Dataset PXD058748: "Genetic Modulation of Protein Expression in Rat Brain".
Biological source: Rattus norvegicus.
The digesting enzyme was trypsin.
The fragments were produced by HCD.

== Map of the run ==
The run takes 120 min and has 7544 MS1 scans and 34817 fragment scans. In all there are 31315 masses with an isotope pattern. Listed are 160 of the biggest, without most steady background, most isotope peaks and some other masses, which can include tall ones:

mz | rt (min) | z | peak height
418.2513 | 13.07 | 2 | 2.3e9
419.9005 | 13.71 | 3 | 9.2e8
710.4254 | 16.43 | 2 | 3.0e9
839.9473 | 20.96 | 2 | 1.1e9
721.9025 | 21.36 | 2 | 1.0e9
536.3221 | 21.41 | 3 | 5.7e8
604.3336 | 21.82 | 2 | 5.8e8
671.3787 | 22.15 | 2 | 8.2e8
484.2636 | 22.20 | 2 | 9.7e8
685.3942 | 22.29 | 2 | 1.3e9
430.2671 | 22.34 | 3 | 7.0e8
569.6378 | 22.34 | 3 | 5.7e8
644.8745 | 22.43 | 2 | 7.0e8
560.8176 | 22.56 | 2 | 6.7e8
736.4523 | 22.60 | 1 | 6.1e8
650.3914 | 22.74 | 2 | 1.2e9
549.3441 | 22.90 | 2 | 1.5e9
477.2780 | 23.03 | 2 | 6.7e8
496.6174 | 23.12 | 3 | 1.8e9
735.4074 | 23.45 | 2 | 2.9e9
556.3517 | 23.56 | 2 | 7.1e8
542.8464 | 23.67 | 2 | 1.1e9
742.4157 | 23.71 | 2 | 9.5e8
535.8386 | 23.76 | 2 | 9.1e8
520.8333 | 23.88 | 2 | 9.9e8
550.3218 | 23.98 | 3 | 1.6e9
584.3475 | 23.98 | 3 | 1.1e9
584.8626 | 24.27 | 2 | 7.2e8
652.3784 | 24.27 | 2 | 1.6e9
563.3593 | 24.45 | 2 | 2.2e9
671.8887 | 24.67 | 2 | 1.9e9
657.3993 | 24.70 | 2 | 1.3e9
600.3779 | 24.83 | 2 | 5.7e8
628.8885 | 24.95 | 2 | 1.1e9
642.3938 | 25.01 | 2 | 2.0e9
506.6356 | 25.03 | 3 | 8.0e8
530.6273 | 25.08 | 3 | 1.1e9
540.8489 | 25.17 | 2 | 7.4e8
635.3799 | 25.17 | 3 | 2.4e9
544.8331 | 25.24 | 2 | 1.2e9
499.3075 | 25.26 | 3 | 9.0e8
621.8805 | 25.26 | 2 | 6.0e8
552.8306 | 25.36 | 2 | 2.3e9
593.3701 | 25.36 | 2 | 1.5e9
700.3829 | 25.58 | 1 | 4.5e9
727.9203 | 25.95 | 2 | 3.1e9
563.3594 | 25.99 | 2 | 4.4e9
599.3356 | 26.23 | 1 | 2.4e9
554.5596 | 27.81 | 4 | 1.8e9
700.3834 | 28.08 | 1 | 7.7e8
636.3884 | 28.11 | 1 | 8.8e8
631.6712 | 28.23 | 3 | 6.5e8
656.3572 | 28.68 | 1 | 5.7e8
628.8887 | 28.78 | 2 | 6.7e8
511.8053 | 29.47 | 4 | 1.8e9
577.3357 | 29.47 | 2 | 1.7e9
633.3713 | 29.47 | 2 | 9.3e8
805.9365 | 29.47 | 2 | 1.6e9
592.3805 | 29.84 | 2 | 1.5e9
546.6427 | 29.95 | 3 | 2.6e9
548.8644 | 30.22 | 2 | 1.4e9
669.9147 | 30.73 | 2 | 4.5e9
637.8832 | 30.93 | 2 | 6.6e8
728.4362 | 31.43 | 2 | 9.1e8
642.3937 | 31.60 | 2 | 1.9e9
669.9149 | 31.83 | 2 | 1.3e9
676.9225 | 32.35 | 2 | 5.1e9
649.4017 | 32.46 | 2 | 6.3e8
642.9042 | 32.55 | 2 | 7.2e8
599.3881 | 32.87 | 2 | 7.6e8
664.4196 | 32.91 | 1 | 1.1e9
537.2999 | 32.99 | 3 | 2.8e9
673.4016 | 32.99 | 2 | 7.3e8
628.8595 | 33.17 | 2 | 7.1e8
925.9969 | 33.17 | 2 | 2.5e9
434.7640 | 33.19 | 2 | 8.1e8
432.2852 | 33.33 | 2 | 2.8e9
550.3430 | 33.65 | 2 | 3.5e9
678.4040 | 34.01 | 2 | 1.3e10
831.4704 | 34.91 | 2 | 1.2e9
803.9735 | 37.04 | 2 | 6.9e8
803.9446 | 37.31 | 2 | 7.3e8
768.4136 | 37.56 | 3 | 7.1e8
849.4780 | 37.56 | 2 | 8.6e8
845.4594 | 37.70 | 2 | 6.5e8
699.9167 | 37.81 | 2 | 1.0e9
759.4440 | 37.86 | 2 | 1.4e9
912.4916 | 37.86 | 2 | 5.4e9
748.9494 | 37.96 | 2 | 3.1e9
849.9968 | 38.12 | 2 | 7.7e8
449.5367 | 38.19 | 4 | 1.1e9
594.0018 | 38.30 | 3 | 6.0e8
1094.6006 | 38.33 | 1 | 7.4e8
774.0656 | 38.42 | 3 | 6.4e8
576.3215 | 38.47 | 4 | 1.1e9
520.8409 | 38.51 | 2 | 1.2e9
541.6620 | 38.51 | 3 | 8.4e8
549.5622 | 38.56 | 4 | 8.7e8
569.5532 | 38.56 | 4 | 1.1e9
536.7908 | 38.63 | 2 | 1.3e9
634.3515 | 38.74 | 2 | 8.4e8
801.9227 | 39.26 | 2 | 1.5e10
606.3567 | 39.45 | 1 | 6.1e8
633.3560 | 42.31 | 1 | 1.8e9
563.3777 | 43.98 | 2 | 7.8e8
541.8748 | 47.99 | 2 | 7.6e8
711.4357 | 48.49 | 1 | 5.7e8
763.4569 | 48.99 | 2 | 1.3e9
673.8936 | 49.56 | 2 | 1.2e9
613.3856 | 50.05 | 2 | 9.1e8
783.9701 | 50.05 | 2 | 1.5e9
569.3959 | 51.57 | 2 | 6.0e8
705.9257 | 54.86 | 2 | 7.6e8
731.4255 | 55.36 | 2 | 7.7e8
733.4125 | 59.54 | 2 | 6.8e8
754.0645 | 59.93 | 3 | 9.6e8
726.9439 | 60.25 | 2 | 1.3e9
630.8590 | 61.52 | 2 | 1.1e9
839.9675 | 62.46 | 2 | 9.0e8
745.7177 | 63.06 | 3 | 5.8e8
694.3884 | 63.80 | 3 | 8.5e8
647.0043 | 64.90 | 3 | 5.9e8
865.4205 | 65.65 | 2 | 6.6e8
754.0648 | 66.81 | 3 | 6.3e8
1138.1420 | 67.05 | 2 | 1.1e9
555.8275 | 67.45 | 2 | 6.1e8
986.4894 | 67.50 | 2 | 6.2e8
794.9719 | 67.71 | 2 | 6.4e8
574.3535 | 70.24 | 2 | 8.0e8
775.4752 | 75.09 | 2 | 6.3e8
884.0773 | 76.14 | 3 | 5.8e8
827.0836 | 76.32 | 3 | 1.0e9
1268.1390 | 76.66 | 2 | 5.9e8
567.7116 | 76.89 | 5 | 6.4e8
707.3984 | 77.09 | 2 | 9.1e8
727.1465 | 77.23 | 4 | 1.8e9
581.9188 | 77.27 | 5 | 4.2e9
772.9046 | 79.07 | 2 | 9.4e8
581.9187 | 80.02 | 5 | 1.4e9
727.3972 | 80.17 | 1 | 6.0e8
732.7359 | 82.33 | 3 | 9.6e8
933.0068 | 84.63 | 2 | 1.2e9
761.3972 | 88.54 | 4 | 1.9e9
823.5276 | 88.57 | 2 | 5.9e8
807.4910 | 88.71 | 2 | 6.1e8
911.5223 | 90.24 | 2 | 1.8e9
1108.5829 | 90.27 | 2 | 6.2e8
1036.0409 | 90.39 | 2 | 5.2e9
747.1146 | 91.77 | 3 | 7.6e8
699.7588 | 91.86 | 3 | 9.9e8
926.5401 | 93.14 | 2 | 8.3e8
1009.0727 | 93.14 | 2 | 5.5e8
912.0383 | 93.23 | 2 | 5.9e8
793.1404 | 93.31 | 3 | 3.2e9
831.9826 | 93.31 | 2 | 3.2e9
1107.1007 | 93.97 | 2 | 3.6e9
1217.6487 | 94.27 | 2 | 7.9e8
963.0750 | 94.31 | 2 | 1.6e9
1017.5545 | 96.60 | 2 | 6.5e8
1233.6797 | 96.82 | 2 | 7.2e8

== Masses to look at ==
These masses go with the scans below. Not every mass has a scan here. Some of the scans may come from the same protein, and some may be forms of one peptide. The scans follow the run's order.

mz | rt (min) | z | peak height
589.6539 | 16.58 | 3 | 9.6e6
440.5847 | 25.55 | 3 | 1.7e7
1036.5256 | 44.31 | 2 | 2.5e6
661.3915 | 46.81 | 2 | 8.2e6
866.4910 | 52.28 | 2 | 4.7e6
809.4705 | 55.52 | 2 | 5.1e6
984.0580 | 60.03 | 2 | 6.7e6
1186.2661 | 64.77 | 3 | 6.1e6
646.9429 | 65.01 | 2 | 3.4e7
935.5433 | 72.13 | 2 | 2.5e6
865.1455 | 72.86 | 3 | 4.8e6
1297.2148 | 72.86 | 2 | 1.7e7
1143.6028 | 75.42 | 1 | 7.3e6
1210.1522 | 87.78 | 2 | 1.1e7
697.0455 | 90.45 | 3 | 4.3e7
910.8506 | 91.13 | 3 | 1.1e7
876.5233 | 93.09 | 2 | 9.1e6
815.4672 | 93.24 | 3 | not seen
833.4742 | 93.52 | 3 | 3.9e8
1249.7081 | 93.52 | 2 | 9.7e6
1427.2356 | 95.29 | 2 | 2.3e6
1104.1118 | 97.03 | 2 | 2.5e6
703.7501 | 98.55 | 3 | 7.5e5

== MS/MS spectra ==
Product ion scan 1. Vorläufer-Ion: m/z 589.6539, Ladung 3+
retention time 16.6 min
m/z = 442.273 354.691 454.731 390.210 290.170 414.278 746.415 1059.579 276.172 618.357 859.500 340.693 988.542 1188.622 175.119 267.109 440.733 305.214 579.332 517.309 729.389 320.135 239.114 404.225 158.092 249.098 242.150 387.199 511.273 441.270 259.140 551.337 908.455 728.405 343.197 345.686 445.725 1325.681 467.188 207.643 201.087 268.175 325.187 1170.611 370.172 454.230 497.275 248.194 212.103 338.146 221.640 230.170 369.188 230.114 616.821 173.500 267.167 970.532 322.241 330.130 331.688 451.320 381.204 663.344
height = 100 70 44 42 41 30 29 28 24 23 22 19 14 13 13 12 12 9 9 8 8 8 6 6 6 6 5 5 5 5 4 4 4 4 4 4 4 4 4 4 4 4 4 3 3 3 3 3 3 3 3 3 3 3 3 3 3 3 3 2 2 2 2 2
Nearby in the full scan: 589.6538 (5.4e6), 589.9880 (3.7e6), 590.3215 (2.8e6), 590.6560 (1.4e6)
Ions assigned:
y1 +R	175.119
y3 +QT	404.225
y4 +L	517.309
y5 +T	618.357
y6 +Q	746.415
y7 +I	859.500
y8 +E	988.542
y9 +A	1059.579
y10 +E	1188.622
y11 +H	1325.681
y11++	663.344
b1 +[+304.2071]-H	442.273
b1++	221.640
b2 +H	579.332
b2++	290.170
b3++ +E	354.691
b4++ +A	390.210
b5 +E	908.455
b5++	454.731
b6++ +I	511.273
y1-NH3	158.092
y2-NH3	259.140
y3-NH3	387.199
y6-H2O	728.405
y6-NH3	729.389
y8-H2O	970.532
y10-H2O	1170.611
b3-H2O++	345.686
b4-H2O++	381.204
b5-H2O++	445.725
b8-H2O++	616.821
a1	414.278
a2	551.337
int(EA)	201.087
int(QT-H2O)	212.103
int(QT)	230.114
int(HE-CO)	239.114
int(IQ)	242.150
int(HE-H2O)	249.098
int(HE)	267.109
int(HEA-H2O)	320.135
int(IQT-H2O)	325.187
int(EAE)	330.130
int(HEA)	338.146
int(IQT)	343.197
int(HEAE)	467.188
tag ion	305.214
Top hit: [+304.2071]-HHEAEIQTLQTR
Conf.: 99%
Protein: Myosin phosphatase Rho interacting protein (Mprip, A0A0G2JUR5)

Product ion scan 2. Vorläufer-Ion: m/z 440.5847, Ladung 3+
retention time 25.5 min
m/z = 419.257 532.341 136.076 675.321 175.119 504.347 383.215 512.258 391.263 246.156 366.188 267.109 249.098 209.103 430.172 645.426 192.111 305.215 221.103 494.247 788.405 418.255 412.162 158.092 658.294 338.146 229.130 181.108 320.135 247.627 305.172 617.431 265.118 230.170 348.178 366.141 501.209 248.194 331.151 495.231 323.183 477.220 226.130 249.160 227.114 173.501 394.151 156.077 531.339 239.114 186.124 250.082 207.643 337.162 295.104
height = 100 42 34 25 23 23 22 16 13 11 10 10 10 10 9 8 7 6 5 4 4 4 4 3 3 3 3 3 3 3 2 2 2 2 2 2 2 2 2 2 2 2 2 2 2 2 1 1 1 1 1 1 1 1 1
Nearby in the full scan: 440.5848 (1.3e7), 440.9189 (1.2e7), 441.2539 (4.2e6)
Ions assigned:
y1 +R	175.119
y2 +A	246.156
y3 +H	383.215
y3++	192.111
y4 +E	512.258
y5 +Y	675.321
y6 +L	788.405
b1 +[+304.2071]-N	419.257
b2 +L	532.341
b3 +L	645.426
y1-NH3	158.092
y2-NH3	229.130
y3-NH3	366.188
y4-H2O	494.247
y4-NH3	495.231
y4-H2O++	247.627
y5-NH3	658.294
a1	391.263
a2	504.347
a3	617.431
int(HA-CO)	181.108
int(HA)	209.103
int(EH-CO)	239.114
int(EH-H2O)	249.098
int(EH)	267.109
int(EHA-H2O)	320.135
int(EHA)	338.146
int(YEH-H2O)	412.162
int(YEH)	430.172
int(YEHA)	501.209
Y immonium	136.076
tag ion	305.215
Top hit: [+304.2071]-NLLYEHAR
Conf.: 99%
Protein: Serine--tRNA ligase, mitochondrial (Sars2, D3ZM09)

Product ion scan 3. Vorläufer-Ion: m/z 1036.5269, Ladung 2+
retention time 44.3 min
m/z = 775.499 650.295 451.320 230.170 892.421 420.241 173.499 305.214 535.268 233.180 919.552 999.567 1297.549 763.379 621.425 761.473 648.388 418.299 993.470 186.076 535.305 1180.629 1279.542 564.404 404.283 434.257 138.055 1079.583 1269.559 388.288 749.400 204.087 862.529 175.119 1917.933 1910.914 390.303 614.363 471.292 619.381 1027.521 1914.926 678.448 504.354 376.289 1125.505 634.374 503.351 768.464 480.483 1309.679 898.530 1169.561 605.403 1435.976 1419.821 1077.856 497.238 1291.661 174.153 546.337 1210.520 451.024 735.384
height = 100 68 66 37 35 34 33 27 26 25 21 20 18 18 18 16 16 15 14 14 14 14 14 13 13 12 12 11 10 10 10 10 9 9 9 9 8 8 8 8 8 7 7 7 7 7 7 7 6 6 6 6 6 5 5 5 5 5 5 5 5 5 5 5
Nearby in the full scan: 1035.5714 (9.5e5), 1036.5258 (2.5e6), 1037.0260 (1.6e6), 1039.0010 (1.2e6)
Ions assigned:
y1 +K[+304.2071]	451.320
y2 +L	564.404
y3 +G	621.425
y4 +G	678.448
y5 +P	775.499
y6 +S	862.529
y7 +G	919.552
y8 +C[+57.0215]	1079.583
y9 +T	1180.629
y10 +E	1309.679
b1 +[+304.2071]-D	420.241
b2 +D	535.268
b3 +D	650.295
b4 +L	763.379
b5 +E	892.421
b6 +T	993.470
b8 +C[+57.0215]G	1210.520
b9 +S	1297.549
y10-H2O	1291.661
b9-H2O	1279.542
a4	735.384
a9	1269.559
parent-H2O++	1027.521
tag ion	305.214
Top hit: [+304.2071]-DDDLETC[+57.0215]GSPGGLK[+304.2071]
Conf.: 99%
Protein: Leucine rich repeat and fibronectin type III domain containing 2 (Lrfn2, A0ABK0L7V1)

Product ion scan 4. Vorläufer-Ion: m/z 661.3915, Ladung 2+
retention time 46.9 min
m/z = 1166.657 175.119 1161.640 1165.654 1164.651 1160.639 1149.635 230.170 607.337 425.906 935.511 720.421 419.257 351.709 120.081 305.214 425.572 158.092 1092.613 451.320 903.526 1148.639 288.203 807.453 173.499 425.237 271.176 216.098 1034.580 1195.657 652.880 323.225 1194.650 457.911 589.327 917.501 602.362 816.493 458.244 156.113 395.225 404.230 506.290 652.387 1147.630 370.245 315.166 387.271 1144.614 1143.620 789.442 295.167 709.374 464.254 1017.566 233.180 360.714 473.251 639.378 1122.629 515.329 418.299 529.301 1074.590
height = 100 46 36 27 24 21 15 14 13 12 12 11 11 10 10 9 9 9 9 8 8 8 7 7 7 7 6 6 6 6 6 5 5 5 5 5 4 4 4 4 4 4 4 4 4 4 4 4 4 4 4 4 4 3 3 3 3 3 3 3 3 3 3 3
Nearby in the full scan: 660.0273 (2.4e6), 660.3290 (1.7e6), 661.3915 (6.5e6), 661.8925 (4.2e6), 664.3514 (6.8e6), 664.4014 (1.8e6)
Ions assigned:
y1 +R	175.119
y2 +L	288.203
y3 +V	387.271
y4 +Q	515.329
y5 +S	602.362
y7 +TL	816.493
y8 +S	903.526
b1 +[+304.2071]-N	419.257
b2 +S	506.290
b3 +T	607.337
b4 +L	720.421
b5 +S	807.453
b6 +Q	935.511
b7 +V	1034.580
y1-NH3	158.092
y2-NH3	271.176
y3-NH3	370.245
b3-H2O	589.327
b5-H2O	789.442
b6-H2O	917.501
parent-H2O++	652.387
parent-NH3++	652.880
int(SQV)	315.166
tag ion	305.214
Top hit: [+304.2071]-NSTLSQVLR
Conf.: 99%
Protein: Family with sequence similarity 114, member A2 (Fam114a2, A0ABK0LAK6)

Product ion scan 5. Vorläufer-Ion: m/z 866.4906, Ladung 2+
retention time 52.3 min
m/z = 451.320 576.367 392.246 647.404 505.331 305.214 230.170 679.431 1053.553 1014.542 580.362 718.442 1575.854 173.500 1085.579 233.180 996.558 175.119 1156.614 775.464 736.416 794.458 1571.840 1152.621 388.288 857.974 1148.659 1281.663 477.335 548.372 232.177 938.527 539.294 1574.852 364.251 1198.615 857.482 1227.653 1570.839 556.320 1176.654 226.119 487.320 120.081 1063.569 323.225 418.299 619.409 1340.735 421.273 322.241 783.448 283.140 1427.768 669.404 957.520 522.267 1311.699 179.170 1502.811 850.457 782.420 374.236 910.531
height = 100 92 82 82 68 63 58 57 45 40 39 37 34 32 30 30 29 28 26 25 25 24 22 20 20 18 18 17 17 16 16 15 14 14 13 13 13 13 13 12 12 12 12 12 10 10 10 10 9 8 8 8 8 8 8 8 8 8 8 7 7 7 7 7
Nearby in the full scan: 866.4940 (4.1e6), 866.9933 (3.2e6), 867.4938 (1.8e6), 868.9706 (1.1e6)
Ions assigned:
y1 +K[+304.2071]	451.320
y2 +E	580.362
y3 +V	679.431
y4 +D	794.458
y5 +Y	957.520
y6 +G	1014.542
y7 +A	1085.579
y8 +A	1156.614
y9 +A	1227.653
y10 +L	1340.735
b1 +[+304.2071]-S	392.246
b2 +L	505.331
b3 +A	576.367
b4 +A	647.404
b5 +A	718.442
b6 +G	775.464
b7 +Y	938.527
b8 +D	1053.553
b9 +V	1152.621
b10 +E	1281.663
b2-H2O	487.320
a1	364.251
a2	477.335
a3	548.372
a4	619.409
a7	910.531
parent-H2O++	857.482
parent-NH3++	857.974
tag ion	305.214
Top hit: [+304.2071]-SLAAAGYDVEK[+304.2071]
Conf.: 99%
Protein: Histone H1.1 (H1-1, D4A3K5)

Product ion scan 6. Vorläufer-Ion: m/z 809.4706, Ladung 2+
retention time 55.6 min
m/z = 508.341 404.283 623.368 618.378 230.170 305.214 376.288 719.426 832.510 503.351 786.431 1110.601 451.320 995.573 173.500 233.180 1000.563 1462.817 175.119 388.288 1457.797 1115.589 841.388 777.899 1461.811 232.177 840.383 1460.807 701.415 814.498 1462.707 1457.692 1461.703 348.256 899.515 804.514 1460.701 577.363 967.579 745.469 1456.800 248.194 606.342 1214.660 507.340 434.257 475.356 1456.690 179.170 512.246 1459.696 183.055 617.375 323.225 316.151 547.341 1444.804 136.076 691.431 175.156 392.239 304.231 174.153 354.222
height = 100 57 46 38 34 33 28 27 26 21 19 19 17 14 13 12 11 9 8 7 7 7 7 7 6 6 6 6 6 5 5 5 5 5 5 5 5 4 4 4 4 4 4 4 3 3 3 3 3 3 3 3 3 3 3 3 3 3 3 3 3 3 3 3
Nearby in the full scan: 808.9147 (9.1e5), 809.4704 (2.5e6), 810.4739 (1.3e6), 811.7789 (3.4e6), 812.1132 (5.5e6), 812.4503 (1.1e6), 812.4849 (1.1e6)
Ions assigned:
y1 +K[+304.2071]	451.320
y2 +G	508.341
y3 +D	623.368
y4 +Y	786.431
y5 +L	899.515
y6 +T	1000.563
y7 +D	1115.589
y8 +V	1214.660
b1 +[+304.2071]-V	404.283
b2 +V	503.351
b3 +D	618.378
b4 +T	719.426
b5 +L	832.510
b6 +Y	995.573
b7 +D	1110.601
y3-NH3	606.342
b4-H2O	701.415
b5-H2O	814.498
a1	376.288
a2	475.356
a4	691.431
a5	804.514
a6	967.579
int(VDT)	316.151
Y immonium	136.076
tag ion	305.214
Top hit: [+304.2071]-VVDTLYDGK[+304.2071]
Conf.: 99%
Protein: Tight junction protein ZO-1 (Tjp1, A0A0G2K2P5) (or a close relative)

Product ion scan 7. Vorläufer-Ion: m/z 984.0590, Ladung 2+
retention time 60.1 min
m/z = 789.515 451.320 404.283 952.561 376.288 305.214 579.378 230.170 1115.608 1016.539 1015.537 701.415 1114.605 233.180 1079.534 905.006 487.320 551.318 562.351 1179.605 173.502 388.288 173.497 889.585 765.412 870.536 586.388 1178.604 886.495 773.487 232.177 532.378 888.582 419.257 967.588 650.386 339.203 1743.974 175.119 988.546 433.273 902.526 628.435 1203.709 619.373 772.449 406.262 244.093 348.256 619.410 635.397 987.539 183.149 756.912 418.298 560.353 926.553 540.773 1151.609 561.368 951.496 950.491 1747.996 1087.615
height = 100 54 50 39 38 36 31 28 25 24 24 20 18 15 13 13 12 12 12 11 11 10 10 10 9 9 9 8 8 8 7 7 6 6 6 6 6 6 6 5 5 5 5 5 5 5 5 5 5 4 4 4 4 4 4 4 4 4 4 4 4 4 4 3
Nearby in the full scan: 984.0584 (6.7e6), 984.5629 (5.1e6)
Ions assigned:
y1 +K[+304.2071]	451.320
y2 +Q	579.378
y4 +PI	789.515
y5 +V	888.582
b1 +[+304.2071]-V	404.283
b2 +M[+15.9949]	551.318
b3 +V	650.386
b4 +D	765.412
b6 +AN	950.491
b7 +E	1079.534
b8 +V	1178.604
y2-H2O	561.368
y2-NH3	562.351
b2-CH4SO	487.320
b3-CH4SO	586.388
b4-CH4SO	701.415
b5-CH4SO	772.449
b6-CH4SO	886.495
b7-CH4SO	1015.537
b8-CH4SO	1114.605
a1	376.288
int(NE)	244.093
int(PIQ)	339.203
tag ion	305.214
b6 isotope	951.496
b7-CH4SO isotope	1016.539
b8-CH4SO isotope	1115.608
b8 isotope	1179.605
Top hit: [+304.2071]-VM[+15.9949]VDANEVPIQK[+304.2071]
Conf.: 99%
Protein: Glycine amidinotransferase, mitochondrial (Gatm, P50442)

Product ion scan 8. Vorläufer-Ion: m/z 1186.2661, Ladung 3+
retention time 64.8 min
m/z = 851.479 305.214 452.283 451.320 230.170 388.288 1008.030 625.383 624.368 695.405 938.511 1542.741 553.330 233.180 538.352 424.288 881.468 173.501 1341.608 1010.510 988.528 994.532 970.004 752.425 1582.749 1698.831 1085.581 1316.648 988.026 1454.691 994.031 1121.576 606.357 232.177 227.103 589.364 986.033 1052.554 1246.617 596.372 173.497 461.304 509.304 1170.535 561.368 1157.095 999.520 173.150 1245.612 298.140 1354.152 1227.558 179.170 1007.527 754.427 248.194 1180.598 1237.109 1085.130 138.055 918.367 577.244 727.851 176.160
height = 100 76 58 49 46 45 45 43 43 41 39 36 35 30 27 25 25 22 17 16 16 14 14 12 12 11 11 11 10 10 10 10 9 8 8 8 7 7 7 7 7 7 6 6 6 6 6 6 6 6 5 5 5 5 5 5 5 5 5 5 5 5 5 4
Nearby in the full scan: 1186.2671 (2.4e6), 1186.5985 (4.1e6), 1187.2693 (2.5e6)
Ions assigned:
y1 +K[+304.2071]	451.320
y2 +S	538.352
y3 +S	625.383
y4 +E	754.427
y5 +P	851.479
y6 +S	938.511
y7 +F	1085.581
y8 +C[+57.0215]	1245.612
y9 +A	1316.648
y11 +PE	1542.741
y12++ +K[+304.2071]	988.026
b1 +[+304.2071]-F	452.283
b2 +T	553.330
b3 +A	624.368
b4 +A	695.405
b5 +G	752.425
b6 +E	881.468
b7 +E	1010.510
b8 +C[+57.0215]	1170.535
b9 +G	1227.558
b10 +N	1341.608
b11 +I	1454.691
b12 +Q	1582.749
b13++ +K[+304.2071]	1008.030
y15-NH3++	1157.095
b3-H2O	606.357
b13-NH3++	999.520
a1	424.288
a3	596.372
parent-NH3+++	1180.598
int(PE)	227.103
int(PEA)	298.140
int(QK[+304.2071])	561.368
tag ion	305.214
y12++ isotope	988.528
y8 isotope	1246.617
Top hit: [+304.2071]-FTAAGEEC[+57.0215]GNIQK[+304.2071]PEAC[+57.0215]FSPESSK[+304.2071]
Conf.: 99%
Protein: Afamin (Afm, P36953)

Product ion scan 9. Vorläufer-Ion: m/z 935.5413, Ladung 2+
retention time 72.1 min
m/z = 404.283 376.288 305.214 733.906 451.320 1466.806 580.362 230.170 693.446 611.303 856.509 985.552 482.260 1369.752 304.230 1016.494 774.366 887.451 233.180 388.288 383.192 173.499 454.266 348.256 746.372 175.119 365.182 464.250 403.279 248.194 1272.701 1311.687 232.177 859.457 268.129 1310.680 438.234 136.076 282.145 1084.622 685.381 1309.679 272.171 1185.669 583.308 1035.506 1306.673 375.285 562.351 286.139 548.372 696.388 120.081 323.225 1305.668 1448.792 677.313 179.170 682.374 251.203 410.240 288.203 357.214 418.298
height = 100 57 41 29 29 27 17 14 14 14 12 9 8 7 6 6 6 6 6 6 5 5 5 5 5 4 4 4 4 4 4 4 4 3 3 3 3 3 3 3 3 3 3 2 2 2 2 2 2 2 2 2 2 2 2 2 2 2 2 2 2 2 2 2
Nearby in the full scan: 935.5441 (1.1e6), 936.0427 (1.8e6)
Ions assigned:
y1 +K[+304.2071]	451.320
y2 +E	580.362
y3 +L	693.446
y4 +Y	856.509
y5 +E	985.552
y6 +V	1084.622
y7 +T	1185.669
y8 +S	1272.701
y9 +P	1369.752
y9++	685.381
y10 +P	1466.806
y10++	733.906
b1 +[+304.2071]-V	404.283
y2-H2O	562.351
y10-H2O	1448.792
a1	376.288
int(PST-H2O)	268.129
int(PPS)	282.145
int(PST)	286.139
int(PPST)	383.192
int(PPSTV)	482.260
int(PPSTVE)	611.303
int(PSTVEY)	677.313
Y immonium	136.076
tag ion	305.214
Top hit: [+304.2071]-VPPSTVEYLEK[+304.2071]
Conf.: 99%
Protein: Mth938 domain-containing protein (Aamdc, A0A8I6GHU8)

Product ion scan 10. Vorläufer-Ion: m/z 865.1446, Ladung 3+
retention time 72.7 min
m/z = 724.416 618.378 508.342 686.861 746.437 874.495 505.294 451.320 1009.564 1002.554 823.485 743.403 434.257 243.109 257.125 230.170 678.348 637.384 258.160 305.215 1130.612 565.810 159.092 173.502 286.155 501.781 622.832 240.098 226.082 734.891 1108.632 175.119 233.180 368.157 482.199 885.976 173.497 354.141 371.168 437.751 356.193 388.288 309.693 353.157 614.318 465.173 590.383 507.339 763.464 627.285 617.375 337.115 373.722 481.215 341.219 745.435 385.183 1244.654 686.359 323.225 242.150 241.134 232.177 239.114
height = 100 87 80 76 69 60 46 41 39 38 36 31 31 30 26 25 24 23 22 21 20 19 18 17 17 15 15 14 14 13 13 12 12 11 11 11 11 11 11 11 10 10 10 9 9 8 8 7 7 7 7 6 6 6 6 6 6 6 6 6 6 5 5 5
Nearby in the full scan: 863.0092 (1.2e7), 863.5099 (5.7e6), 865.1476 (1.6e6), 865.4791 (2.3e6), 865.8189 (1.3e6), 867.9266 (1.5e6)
Ions assigned:
y1 +K[+304.2071]	451.320
y2 +G	508.342
y3 +E	637.384
y4 +S	724.416
y5 +V	823.485
y6 +W	1009.564
y7 +V	1108.632
b1 +[+304.2071]-E	434.257
b2 +A	505.294
b3 +I	618.378
b4 +Q	746.437
b5 +Q	874.495
b6 +Q	1002.554
b7 +Q	1130.612
b8 +N	1244.654
a3	590.383
int(IQ)	242.150
int(QN)	243.109
int(QQ)	257.125
int(VW-CO)	258.160
int(VW)	286.155
int(QLV)	341.219
int(NQL)	356.193
int(QQN)	371.168
int(QQQ)	385.183
W immonium	159.092
tag ion	305.215
Top hit: [+304.2071]-EAIQQQQNQLVWVSEGK[+304.2071]
Conf.: 99%
Protein: Tight junction protein ZO-1 (Tjp1, A0A0G2K2P5)

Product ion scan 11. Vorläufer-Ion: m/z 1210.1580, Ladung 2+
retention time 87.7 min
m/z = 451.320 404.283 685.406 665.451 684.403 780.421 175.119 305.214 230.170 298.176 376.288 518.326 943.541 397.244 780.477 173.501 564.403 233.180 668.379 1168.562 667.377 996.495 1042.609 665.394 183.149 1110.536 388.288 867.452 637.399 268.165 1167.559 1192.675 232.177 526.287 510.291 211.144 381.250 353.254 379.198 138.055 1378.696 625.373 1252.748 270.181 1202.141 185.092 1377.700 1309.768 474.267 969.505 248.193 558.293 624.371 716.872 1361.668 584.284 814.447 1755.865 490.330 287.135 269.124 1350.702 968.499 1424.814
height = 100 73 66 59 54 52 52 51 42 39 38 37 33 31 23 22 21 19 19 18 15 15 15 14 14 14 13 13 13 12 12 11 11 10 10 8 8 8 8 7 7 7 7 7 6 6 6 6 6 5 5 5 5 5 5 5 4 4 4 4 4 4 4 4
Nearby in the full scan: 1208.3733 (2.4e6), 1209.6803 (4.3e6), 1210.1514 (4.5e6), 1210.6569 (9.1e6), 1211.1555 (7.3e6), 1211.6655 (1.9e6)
Ions assigned:
y1 +K[+304.2071]	451.320
y2 +L	564.403
y3 +T	665.451
y4 +D	780.477
y5 +Y	943.541
y6 +V	1042.609
y8 +PI	1252.748
y9 +G	1309.768
b1 +[+304.2071]-V	404.283
b2 +N	518.326
b3 +F	665.394
b4 +D	780.421
b5 +S	867.452
b6 +E	996.495
b7 +N	1110.536
b8 +G	1167.559
b10 +PI	1377.700
a1	376.288
a2	490.330
a3	637.399
a6	968.499
int(PI-CO)	183.149
int(PI)	211.144
int(GPI)	268.165
int(NGP)	269.124
tag ion	305.214
a6 isotope	969.505
b10 isotope	1378.696
Top hit: [+304.2071]-VNFDSENGPIVYDTLK[+304.2071]
Conf.: 99%
Protein: Protein tyrosine phosphatase domain-containing protein 1 (Ptpdc1, A6J6Y8)

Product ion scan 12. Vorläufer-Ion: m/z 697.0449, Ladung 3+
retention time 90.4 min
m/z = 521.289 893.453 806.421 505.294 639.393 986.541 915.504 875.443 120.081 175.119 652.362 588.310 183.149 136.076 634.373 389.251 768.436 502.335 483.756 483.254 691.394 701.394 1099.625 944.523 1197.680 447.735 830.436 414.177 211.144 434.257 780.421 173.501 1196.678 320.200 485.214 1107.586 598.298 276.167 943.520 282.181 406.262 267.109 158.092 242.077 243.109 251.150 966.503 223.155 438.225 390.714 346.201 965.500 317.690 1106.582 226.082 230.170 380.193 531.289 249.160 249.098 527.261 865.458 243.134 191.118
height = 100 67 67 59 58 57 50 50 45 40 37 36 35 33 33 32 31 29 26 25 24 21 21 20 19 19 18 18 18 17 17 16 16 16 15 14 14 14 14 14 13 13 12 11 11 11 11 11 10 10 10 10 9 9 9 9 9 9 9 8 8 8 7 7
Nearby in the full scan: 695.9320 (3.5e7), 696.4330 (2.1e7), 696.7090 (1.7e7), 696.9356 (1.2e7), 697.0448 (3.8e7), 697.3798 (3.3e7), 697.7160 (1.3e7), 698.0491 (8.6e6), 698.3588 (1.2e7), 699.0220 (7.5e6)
Ions assigned:
y1 +R	175.119
y2 +T	276.167
y3 +L	389.251
y4 +I	502.335
y5 +H	639.393
y5++	320.200
y6 +E	768.436
y7 +F	915.504
y8 +A	986.541
y9 +L	1099.625
y10 +P	1196.678
b1 +[+304.2071]-T	406.262
b2 +D	521.289
b3 +L	634.373
b4 +G	691.394
b5 +D	806.421
b6 +S	893.453
y1-NH3	158.092
b6-H2O	875.443
a6	865.458
int(PL-CO)	183.149
int(PL)	211.144
int(HI-CO)	223.155
int(EH-H2O)	249.098
int(HI)	251.150
int(EH)	267.109
int(PLA)	282.181
int(EHI)	380.193
int(FEH)	414.177
int(AFEH)	485.214
int(FEHI)	527.261
F immonium	120.081
y10 isotope	1197.680
Top hit: [+304.2071]-TDLGDSPLAFEHILTR
Conf.: 99%
Protein: Sortilin-related receptor (Sorl1, P0DSP1)

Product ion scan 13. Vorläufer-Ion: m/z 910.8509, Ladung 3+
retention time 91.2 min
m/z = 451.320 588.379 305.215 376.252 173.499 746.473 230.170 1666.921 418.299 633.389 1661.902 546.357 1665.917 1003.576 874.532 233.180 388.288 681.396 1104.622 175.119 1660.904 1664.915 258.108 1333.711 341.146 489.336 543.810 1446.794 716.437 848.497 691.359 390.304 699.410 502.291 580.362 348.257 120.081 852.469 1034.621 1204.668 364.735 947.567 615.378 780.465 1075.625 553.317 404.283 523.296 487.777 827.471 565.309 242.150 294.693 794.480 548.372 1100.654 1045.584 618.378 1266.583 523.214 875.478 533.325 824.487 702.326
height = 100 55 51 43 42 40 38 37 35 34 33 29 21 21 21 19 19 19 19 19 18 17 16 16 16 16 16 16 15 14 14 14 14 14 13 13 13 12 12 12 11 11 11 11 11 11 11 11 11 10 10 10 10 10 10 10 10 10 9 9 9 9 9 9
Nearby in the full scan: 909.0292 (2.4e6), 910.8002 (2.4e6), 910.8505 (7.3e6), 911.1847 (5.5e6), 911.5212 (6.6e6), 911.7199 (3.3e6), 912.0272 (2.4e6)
Ions assigned:
y1 +K[+304.2071]	451.320
y2 +H	588.379
y2++	294.693
y3 +Q	716.437
b1 +[+304.2071]-L	418.299
b2 +Q	546.357
b3 +S	633.389
b4 +I	746.473
b5 +Q	874.532
b6 +E	1003.576
b7 +T	1104.622
y3-NH3	699.410
y4-NH3	827.471
b3-H2O	615.378
a1	390.304
tag ion	305.215
Top hit: [+304.2071]-LQSIQETLQGTQAALQQHK[+304.2071]
Conf.: 99%
Protein: Myosin phosphatase Rho interacting protein (Mprip, A0A0G2JUR5)
Further peaks fit a co-eluting peptide: [+304.2071]-AIEEQVAVIYAGVR, 2+, precursor 911.52. Ions: y1 175.119, b2 489.336, y5 565.309, b3 618.378, y8 848.497, b5 875.478, y9 947.567, b7 1045.584, y10 1075.625, y11 1204.668, y12 1333.711, y13 1446.794

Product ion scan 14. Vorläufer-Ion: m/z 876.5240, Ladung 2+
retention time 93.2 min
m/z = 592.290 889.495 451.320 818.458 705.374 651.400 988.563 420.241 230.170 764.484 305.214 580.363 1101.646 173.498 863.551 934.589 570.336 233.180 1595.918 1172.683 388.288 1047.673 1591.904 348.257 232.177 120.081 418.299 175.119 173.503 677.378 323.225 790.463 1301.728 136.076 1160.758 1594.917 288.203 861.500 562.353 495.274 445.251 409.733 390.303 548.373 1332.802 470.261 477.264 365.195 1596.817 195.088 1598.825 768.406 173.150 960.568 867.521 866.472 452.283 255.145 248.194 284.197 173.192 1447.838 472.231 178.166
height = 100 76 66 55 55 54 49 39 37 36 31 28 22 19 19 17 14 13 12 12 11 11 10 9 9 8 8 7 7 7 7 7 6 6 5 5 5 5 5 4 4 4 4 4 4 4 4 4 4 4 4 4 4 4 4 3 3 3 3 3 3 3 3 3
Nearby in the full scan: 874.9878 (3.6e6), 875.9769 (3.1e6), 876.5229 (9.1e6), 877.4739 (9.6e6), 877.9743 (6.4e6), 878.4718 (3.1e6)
Ions assigned:
y1 +K[+304.2071]	451.320
y2 +E	580.363
y3 +A	651.400
y4 +I	764.484
y5 +V	863.551
y6 +A	934.589
y7 +L	1047.673
y8 +I	1160.758
y10 +GD	1332.802
b1 +[+304.2071]-D	420.241
b2 +G	477.264
b3 +D	592.290
b4 +I	705.374
b5 +L	818.458
b6 +A	889.495
b7 +V	988.563
b8 +I	1101.646
b9 +A	1172.683
b10 +E	1301.728
y2-H2O	562.353
a4	677.378
a5	790.463
a6	861.500
a7	960.568
parent-H2O++	867.521
int(LAV)	284.197
tag ion	305.214
Top hit: [+304.2071]-DGDILAVIAEK[+304.2071]
Conf.: 99%
Protein: WD repeat-containing protein 19 (Wdr19, F1LV01)

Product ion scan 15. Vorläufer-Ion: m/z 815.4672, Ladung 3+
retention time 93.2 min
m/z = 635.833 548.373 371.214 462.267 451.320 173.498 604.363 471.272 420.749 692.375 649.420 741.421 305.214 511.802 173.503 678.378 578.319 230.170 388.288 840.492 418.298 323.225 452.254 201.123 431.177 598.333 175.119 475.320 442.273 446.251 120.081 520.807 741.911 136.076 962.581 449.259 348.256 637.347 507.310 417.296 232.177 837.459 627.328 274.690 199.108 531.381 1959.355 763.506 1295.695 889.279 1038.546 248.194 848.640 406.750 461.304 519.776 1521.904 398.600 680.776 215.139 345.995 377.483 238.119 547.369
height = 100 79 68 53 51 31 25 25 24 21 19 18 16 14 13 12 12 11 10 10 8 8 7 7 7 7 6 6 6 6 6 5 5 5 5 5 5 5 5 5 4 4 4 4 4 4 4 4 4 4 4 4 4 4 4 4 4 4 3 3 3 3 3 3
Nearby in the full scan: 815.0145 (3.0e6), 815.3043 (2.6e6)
Ions assigned:
y1 +K[+304.2071]	451.320
y2 +P	548.373
y2++	274.690
y3 +T	649.420
y6 +AEI	962.581
b2 +[+304.2071]-GL	475.320
b3 +E	604.363
b4 +H	741.421
b4++	371.214
b5 +V	840.492
b5++	420.749
b6++ +T	471.272
b7++ +V	520.807
b8++ +D	578.319
b9++ +D	635.833
b10++ +L	692.375
b11++ +V	741.911
b6-H2O++	462.267
b7-H2O++	511.802
int(TP)	199.108
int(VT)	201.123
int(IT)	215.139
int(TVDD)	431.177
tag ion	305.214
Top hit: [+304.2071]-GLEHVTVDDLVAEITPK[+304.2071]
Conf.: 98%
Protein: Transcription and mRNA export factor ENY2 (Eny2, A6HRB2)

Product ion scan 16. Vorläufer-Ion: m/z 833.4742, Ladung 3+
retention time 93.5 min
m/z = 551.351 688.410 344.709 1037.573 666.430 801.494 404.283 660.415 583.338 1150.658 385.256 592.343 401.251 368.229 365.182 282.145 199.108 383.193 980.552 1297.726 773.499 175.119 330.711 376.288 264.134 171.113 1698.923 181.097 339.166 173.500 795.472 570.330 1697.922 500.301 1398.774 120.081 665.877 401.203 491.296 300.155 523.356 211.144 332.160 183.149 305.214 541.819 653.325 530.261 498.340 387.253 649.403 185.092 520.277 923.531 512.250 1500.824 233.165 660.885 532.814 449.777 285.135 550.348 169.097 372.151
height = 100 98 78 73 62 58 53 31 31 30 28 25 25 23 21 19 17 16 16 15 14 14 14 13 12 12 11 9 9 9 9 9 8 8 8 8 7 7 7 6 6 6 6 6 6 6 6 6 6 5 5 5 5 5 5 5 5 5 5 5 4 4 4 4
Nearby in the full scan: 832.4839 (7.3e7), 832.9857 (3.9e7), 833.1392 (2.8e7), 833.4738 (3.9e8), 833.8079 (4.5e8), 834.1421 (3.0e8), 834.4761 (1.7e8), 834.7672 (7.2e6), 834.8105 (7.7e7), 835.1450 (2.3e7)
Ions assigned:
y1 +R	175.119
y3 +PL	385.256
y4 +L	498.340
y6 +PA	666.430
y7 +E	795.472
y8 +Q	923.531
y9 +G	980.552
y10 +G	1037.573
y11 +I	1150.658
y12 +F	1297.726
y13 +T	1398.774
y16 +PTT	1697.922
b1 +[+304.2071]-V	404.283
b2 +F	551.351
b3 +H	688.410
b3++	344.709
b4 +L	801.494
b4++	401.251
b5++ +P	449.777
b6++ +T	500.301
y3-NH3	368.229
y6-NH3	649.403
b6-H2O++	491.296
b7-H2O++	541.819
b8-H2O++	592.343
b9-H2O++	665.877
a1	376.288
a2	523.356
a3	660.415
a4	773.499
int(PA)	169.097
int(IG)	171.113
int(PT-H2O)	181.097
int(LP-CO)	183.149
int(PT)	199.108
int(LP)	211.144
int(PTT-H2O)	282.145
int(FH)	285.135
int(PTT)	300.155
int(GGQE)	372.151
int(PTTT)	401.203
F immonium	120.081
tag ion	305.214
y16 isotope	1698.923
Top hit: [+304.2071]-VFHLPTTTFIGGQEPALPLR
Conf.: 99%
Protein: 2-oxoglutarate dehydrogenase complex component E1 (Ogdh, Q5XI78)

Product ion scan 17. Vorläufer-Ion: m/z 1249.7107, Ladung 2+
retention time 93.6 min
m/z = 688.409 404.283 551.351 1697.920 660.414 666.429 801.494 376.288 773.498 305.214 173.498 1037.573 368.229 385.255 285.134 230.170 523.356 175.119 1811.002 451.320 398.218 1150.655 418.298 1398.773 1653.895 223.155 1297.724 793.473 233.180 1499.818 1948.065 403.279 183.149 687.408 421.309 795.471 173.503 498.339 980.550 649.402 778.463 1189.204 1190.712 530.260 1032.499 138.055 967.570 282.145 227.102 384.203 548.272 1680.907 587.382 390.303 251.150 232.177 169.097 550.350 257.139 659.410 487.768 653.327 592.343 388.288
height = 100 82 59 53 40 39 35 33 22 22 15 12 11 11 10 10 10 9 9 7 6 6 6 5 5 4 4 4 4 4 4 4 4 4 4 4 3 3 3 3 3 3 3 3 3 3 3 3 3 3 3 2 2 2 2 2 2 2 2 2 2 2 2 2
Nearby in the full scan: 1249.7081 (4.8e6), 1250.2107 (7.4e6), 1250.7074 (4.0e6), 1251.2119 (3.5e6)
Same neutral mass as scan 16, at another charge and at about the same time. Shared peaks include that scan's y6, y7, y9, y10, y11, y12, y13 and y16.
Ions assigned:
y1 +R	175.119
y3 +PL	385.255
y4 +L	498.339
y6 +PA	666.429
y7 +E	795.471
y9 +GQ	980.550
y10 +G	1037.573
y11 +I	1150.655
y12 +F	1297.724
y13 +T	1398.773
y14 +T	1499.818
y16 +PT	1697.920
y17 +L	1811.002
y18 +H	1948.065
b1 +[+304.2071]-V	404.283
b2 +F	551.351
b3 +H	688.409
b4 +L	801.494
y3-NH3	368.229
y6-NH3	649.402
y16-NH3	1680.907
a1	376.288
a2	523.356
a3	660.414
a4	773.498
int(PA)	169.097
int(HL-CO)	223.155
int(EP)	227.102
int(HL)	251.150
int(FH-CO)	257.139
int(FH)	285.134
int(FHL)	398.218
int(PTTTF)	548.272
tag ion	305.214
Top hit: [+304.2071]-VFHLPTTTFIGGQEPALPLR
Conf.: 99%
Protein: 2-oxoglutarate dehydrogenase complex component E1 (Ogdh, Q5XI78)

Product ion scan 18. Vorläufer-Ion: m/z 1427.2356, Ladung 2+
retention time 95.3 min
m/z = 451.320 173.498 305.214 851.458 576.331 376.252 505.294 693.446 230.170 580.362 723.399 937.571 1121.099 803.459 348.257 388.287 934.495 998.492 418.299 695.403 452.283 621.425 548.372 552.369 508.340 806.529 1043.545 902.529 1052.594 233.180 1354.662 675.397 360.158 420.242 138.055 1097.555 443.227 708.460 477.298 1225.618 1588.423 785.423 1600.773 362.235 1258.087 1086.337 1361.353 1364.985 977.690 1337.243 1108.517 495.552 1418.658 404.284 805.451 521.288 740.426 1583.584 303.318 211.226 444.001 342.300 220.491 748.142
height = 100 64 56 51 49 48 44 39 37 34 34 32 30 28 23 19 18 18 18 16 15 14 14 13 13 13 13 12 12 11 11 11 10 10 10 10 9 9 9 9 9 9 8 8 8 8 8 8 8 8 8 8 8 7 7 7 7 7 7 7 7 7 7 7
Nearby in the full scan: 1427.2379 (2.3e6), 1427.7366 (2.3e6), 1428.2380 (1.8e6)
Ions assigned:
y1 +K[+304.2071]	451.320
y2 +E	580.362
y3 +L	693.446
y4 +L	806.529
y5 +M	937.571
y6 +D	1052.594
b1 +[+304.2071]-A	376.252
b2 +E	505.294
b3 +A	576.331
b4 +F	723.399
b5 +Q	851.458
b6 +M[+15.9949]	998.492
b9 +YQE	1418.658
b6-CH4SO	934.495
b7-CH4SO	1097.555
b8-CH4SO	1225.618
b9-CH4SO	1354.662
a1	348.257
a2	477.298
a4	695.403
int(LDM)	360.158
tag ion	305.214
Top hit: [+304.2071]-AEAFQM[+15.9949]YQEAAQLDMLLEK[+304.2071]
Conf.: 99%
Protein: Flotillin-1 (Flot1, Q9Z1E1)

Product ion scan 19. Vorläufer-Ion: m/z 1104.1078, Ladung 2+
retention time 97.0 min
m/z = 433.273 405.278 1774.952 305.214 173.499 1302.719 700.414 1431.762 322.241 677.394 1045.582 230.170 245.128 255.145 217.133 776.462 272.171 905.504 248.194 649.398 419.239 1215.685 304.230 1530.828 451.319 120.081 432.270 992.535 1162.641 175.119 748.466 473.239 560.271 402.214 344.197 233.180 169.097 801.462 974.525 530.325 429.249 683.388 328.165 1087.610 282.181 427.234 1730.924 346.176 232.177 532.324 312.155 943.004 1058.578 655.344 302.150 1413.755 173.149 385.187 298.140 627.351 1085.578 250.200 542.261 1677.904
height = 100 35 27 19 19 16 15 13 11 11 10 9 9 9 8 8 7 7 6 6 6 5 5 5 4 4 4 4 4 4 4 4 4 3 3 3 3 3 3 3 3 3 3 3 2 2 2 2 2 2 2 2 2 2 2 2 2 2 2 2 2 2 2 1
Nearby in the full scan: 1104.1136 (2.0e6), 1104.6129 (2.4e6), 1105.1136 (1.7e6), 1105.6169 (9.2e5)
Ions assigned:
y1 +R	175.119
y2 +P	272.171
y3 +F	419.239
y4 +I	532.324
y6 +PA	700.414
y7 +T	801.462
y9 +PF	1045.582
y11 +LG	1215.685
y12 +S	1302.719
y13 +E	1431.762
y14 +V	1530.828
y15 +F	1677.904
y16 +P	1774.952
b1 +[+304.2071]-Q	433.273
b2 +P	530.325
b3 +F	677.394
b4 +V	776.462
b5 +E	905.504
b6 +S	992.535
b8 +LG	1162.641
y2-NH3	255.145
y3-NH3	402.214
y6-NH3	683.388
y10-NH3	1085.578
y13-H2O	1413.755
b6-H2O	974.525
b7-H2O	1087.610
a1	405.278
a3	649.398
a4	748.466
int(PA)	169.097
int(PF-CO)	217.133
int(PF)	245.128
int(PAI)	282.181
int(GPF)	302.150
int(PFT-H2O)	328.165
int(PFV)	344.197
int(PFT)	346.176
int(PAIF)	429.249
int(PFVE)	473.239
int(PFVES)	560.271
int(PFTPAI)	627.351
F immonium	120.081
tag ion	305.214
Top hit: [+304.2071]-QPFVESLGPFTPAIFPR
Conf.: 99%
Protein: Angiotensinogen (Agt, P01015)

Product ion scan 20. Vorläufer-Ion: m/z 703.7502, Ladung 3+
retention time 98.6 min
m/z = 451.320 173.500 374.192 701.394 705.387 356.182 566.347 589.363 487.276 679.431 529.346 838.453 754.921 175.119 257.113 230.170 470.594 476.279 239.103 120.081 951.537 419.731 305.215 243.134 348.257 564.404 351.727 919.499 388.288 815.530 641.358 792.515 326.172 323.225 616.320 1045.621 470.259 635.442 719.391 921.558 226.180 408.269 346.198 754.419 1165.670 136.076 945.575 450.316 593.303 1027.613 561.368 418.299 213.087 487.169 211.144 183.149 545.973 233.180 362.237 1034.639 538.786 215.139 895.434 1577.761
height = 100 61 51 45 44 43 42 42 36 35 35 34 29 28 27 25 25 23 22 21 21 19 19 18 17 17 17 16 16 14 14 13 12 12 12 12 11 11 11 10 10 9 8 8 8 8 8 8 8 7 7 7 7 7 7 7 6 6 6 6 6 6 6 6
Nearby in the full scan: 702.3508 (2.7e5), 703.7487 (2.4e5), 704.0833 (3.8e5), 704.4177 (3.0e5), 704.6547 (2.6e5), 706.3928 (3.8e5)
Ions assigned:
y1 +R	175.119
y5	529.346
y7 +GD	701.394
y8 +H	838.453
y8++	419.731
y9 +L	951.537
y11 +TL	1165.670
b1 +[+304.2071]-G	362.237
b2 +N	476.279
b3 +L	589.363
b5 +LL	815.530
b7 +ET	1045.621
b7-H2O	1027.613
a3	561.368
tag ion	305.215
Top hit: [+304.2071]-GNLLLETLLHGDGLIAR
Conf.: 99%
Protein: KIAA0825 homolog (Kiaa0825, A0A8I6G599)

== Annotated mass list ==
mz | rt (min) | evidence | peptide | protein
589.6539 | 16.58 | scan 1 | [+304.2071]-HHEAEIQTLQTR | Mprip
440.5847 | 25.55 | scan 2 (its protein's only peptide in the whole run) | [+304.2071]-NLLYEHAR | Sars2 (rests on one peptide)
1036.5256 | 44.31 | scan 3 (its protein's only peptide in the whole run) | [+304.2071]-DDDLETC[+57.0215]GSPGGLK[+304.2071] | Lrfn2 (rests on one peptide)
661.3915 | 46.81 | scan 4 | [+304.2071]-NSTLSQVLR | Fam114a2
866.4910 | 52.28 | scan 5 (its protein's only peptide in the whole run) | [+304.2071]-SLAAAGYDVEK[+304.2071] | H1-1 (rests on one peptide)
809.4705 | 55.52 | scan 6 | [+304.2071]-VVDTLYDGK[+304.2071] | Tjp1 (or a close relative)
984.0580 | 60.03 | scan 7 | [+304.2071]-VM[+15.9949]VDANEVPIQK[+304.2071] | Gatm
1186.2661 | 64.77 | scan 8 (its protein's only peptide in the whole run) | [+304.2071]-FTAAGEEC[+57.0215]GNIQK[+304.2071]PEAC[+57.0215]FSPESSK[+304.2071] | Afm (rests on one peptide)
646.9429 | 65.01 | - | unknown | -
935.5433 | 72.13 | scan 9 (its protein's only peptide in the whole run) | [+304.2071]-VPPSTVEYLEK[+304.2071] | Aamdc (rests on one peptide)
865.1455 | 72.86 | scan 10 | [+304.2071]-EAIQQQQNQLVWVSEGK[+304.2071] | Tjp1
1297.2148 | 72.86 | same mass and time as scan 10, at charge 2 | [+304.2071]-EAIQQQQNQLVWVSEGK[+304.2071] | Tjp1
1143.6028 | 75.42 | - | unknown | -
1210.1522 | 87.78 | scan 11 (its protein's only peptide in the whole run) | [+304.2071]-VNFDSENGPIVYDTLK[+304.2071] | Ptpdc1 (rests on one peptide)
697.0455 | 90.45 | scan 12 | [+304.2071]-TDLGDSPLAFEHILTR | Sorl1
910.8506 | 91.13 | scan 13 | [+304.2071]-LQSIQETLQGTQAALQQHK[+304.2071] | Mprip
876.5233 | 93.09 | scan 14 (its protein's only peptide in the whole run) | [+304.2071]-DGDILAVIAEK[+304.2071] | Wdr19 (rests on one peptide)
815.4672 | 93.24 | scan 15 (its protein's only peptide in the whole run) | [+304.2071]-GLEHVTVDDLVAEITPK[+304.2071] | Eny2 (rests on one peptide)
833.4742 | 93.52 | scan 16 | [+304.2071]-VFHLPTTTFIGGQEPALPLR | Ogdh
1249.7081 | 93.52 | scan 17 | [+304.2071]-VFHLPTTTFIGGQEPALPLR | Ogdh
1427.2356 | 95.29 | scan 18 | [+304.2071]-AEAFQM[+15.9949]YQEAAQLDMLLEK[+304.2071] | Flot1
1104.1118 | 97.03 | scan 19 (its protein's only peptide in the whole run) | [+304.2071]-QPFVESLGPFTPAIFPR | Agt (rests on one peptide)
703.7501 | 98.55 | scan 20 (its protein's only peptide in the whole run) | [+304.2071]-GNLLLETLLHGDGLIAR | KIAA0825 homolog (A0A8I6G599) (rests on one peptide)

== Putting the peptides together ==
- Scans 1 and 13: 2 peptides of Myosin phosphatase Rho interacting protein (Mprip, A0A0G2JUR5). These scans cover residues 898-909 and 1688-1706 of its 2428 residues.
- Scans 6 and 10: 2 peptides of Tight junction protein ZO-1 (Tjp1, A0A0G2K2P5). These scans cover residues 545-553 and 788-804 of its 1765 residues. 1 of the peptides could also come from a close relative.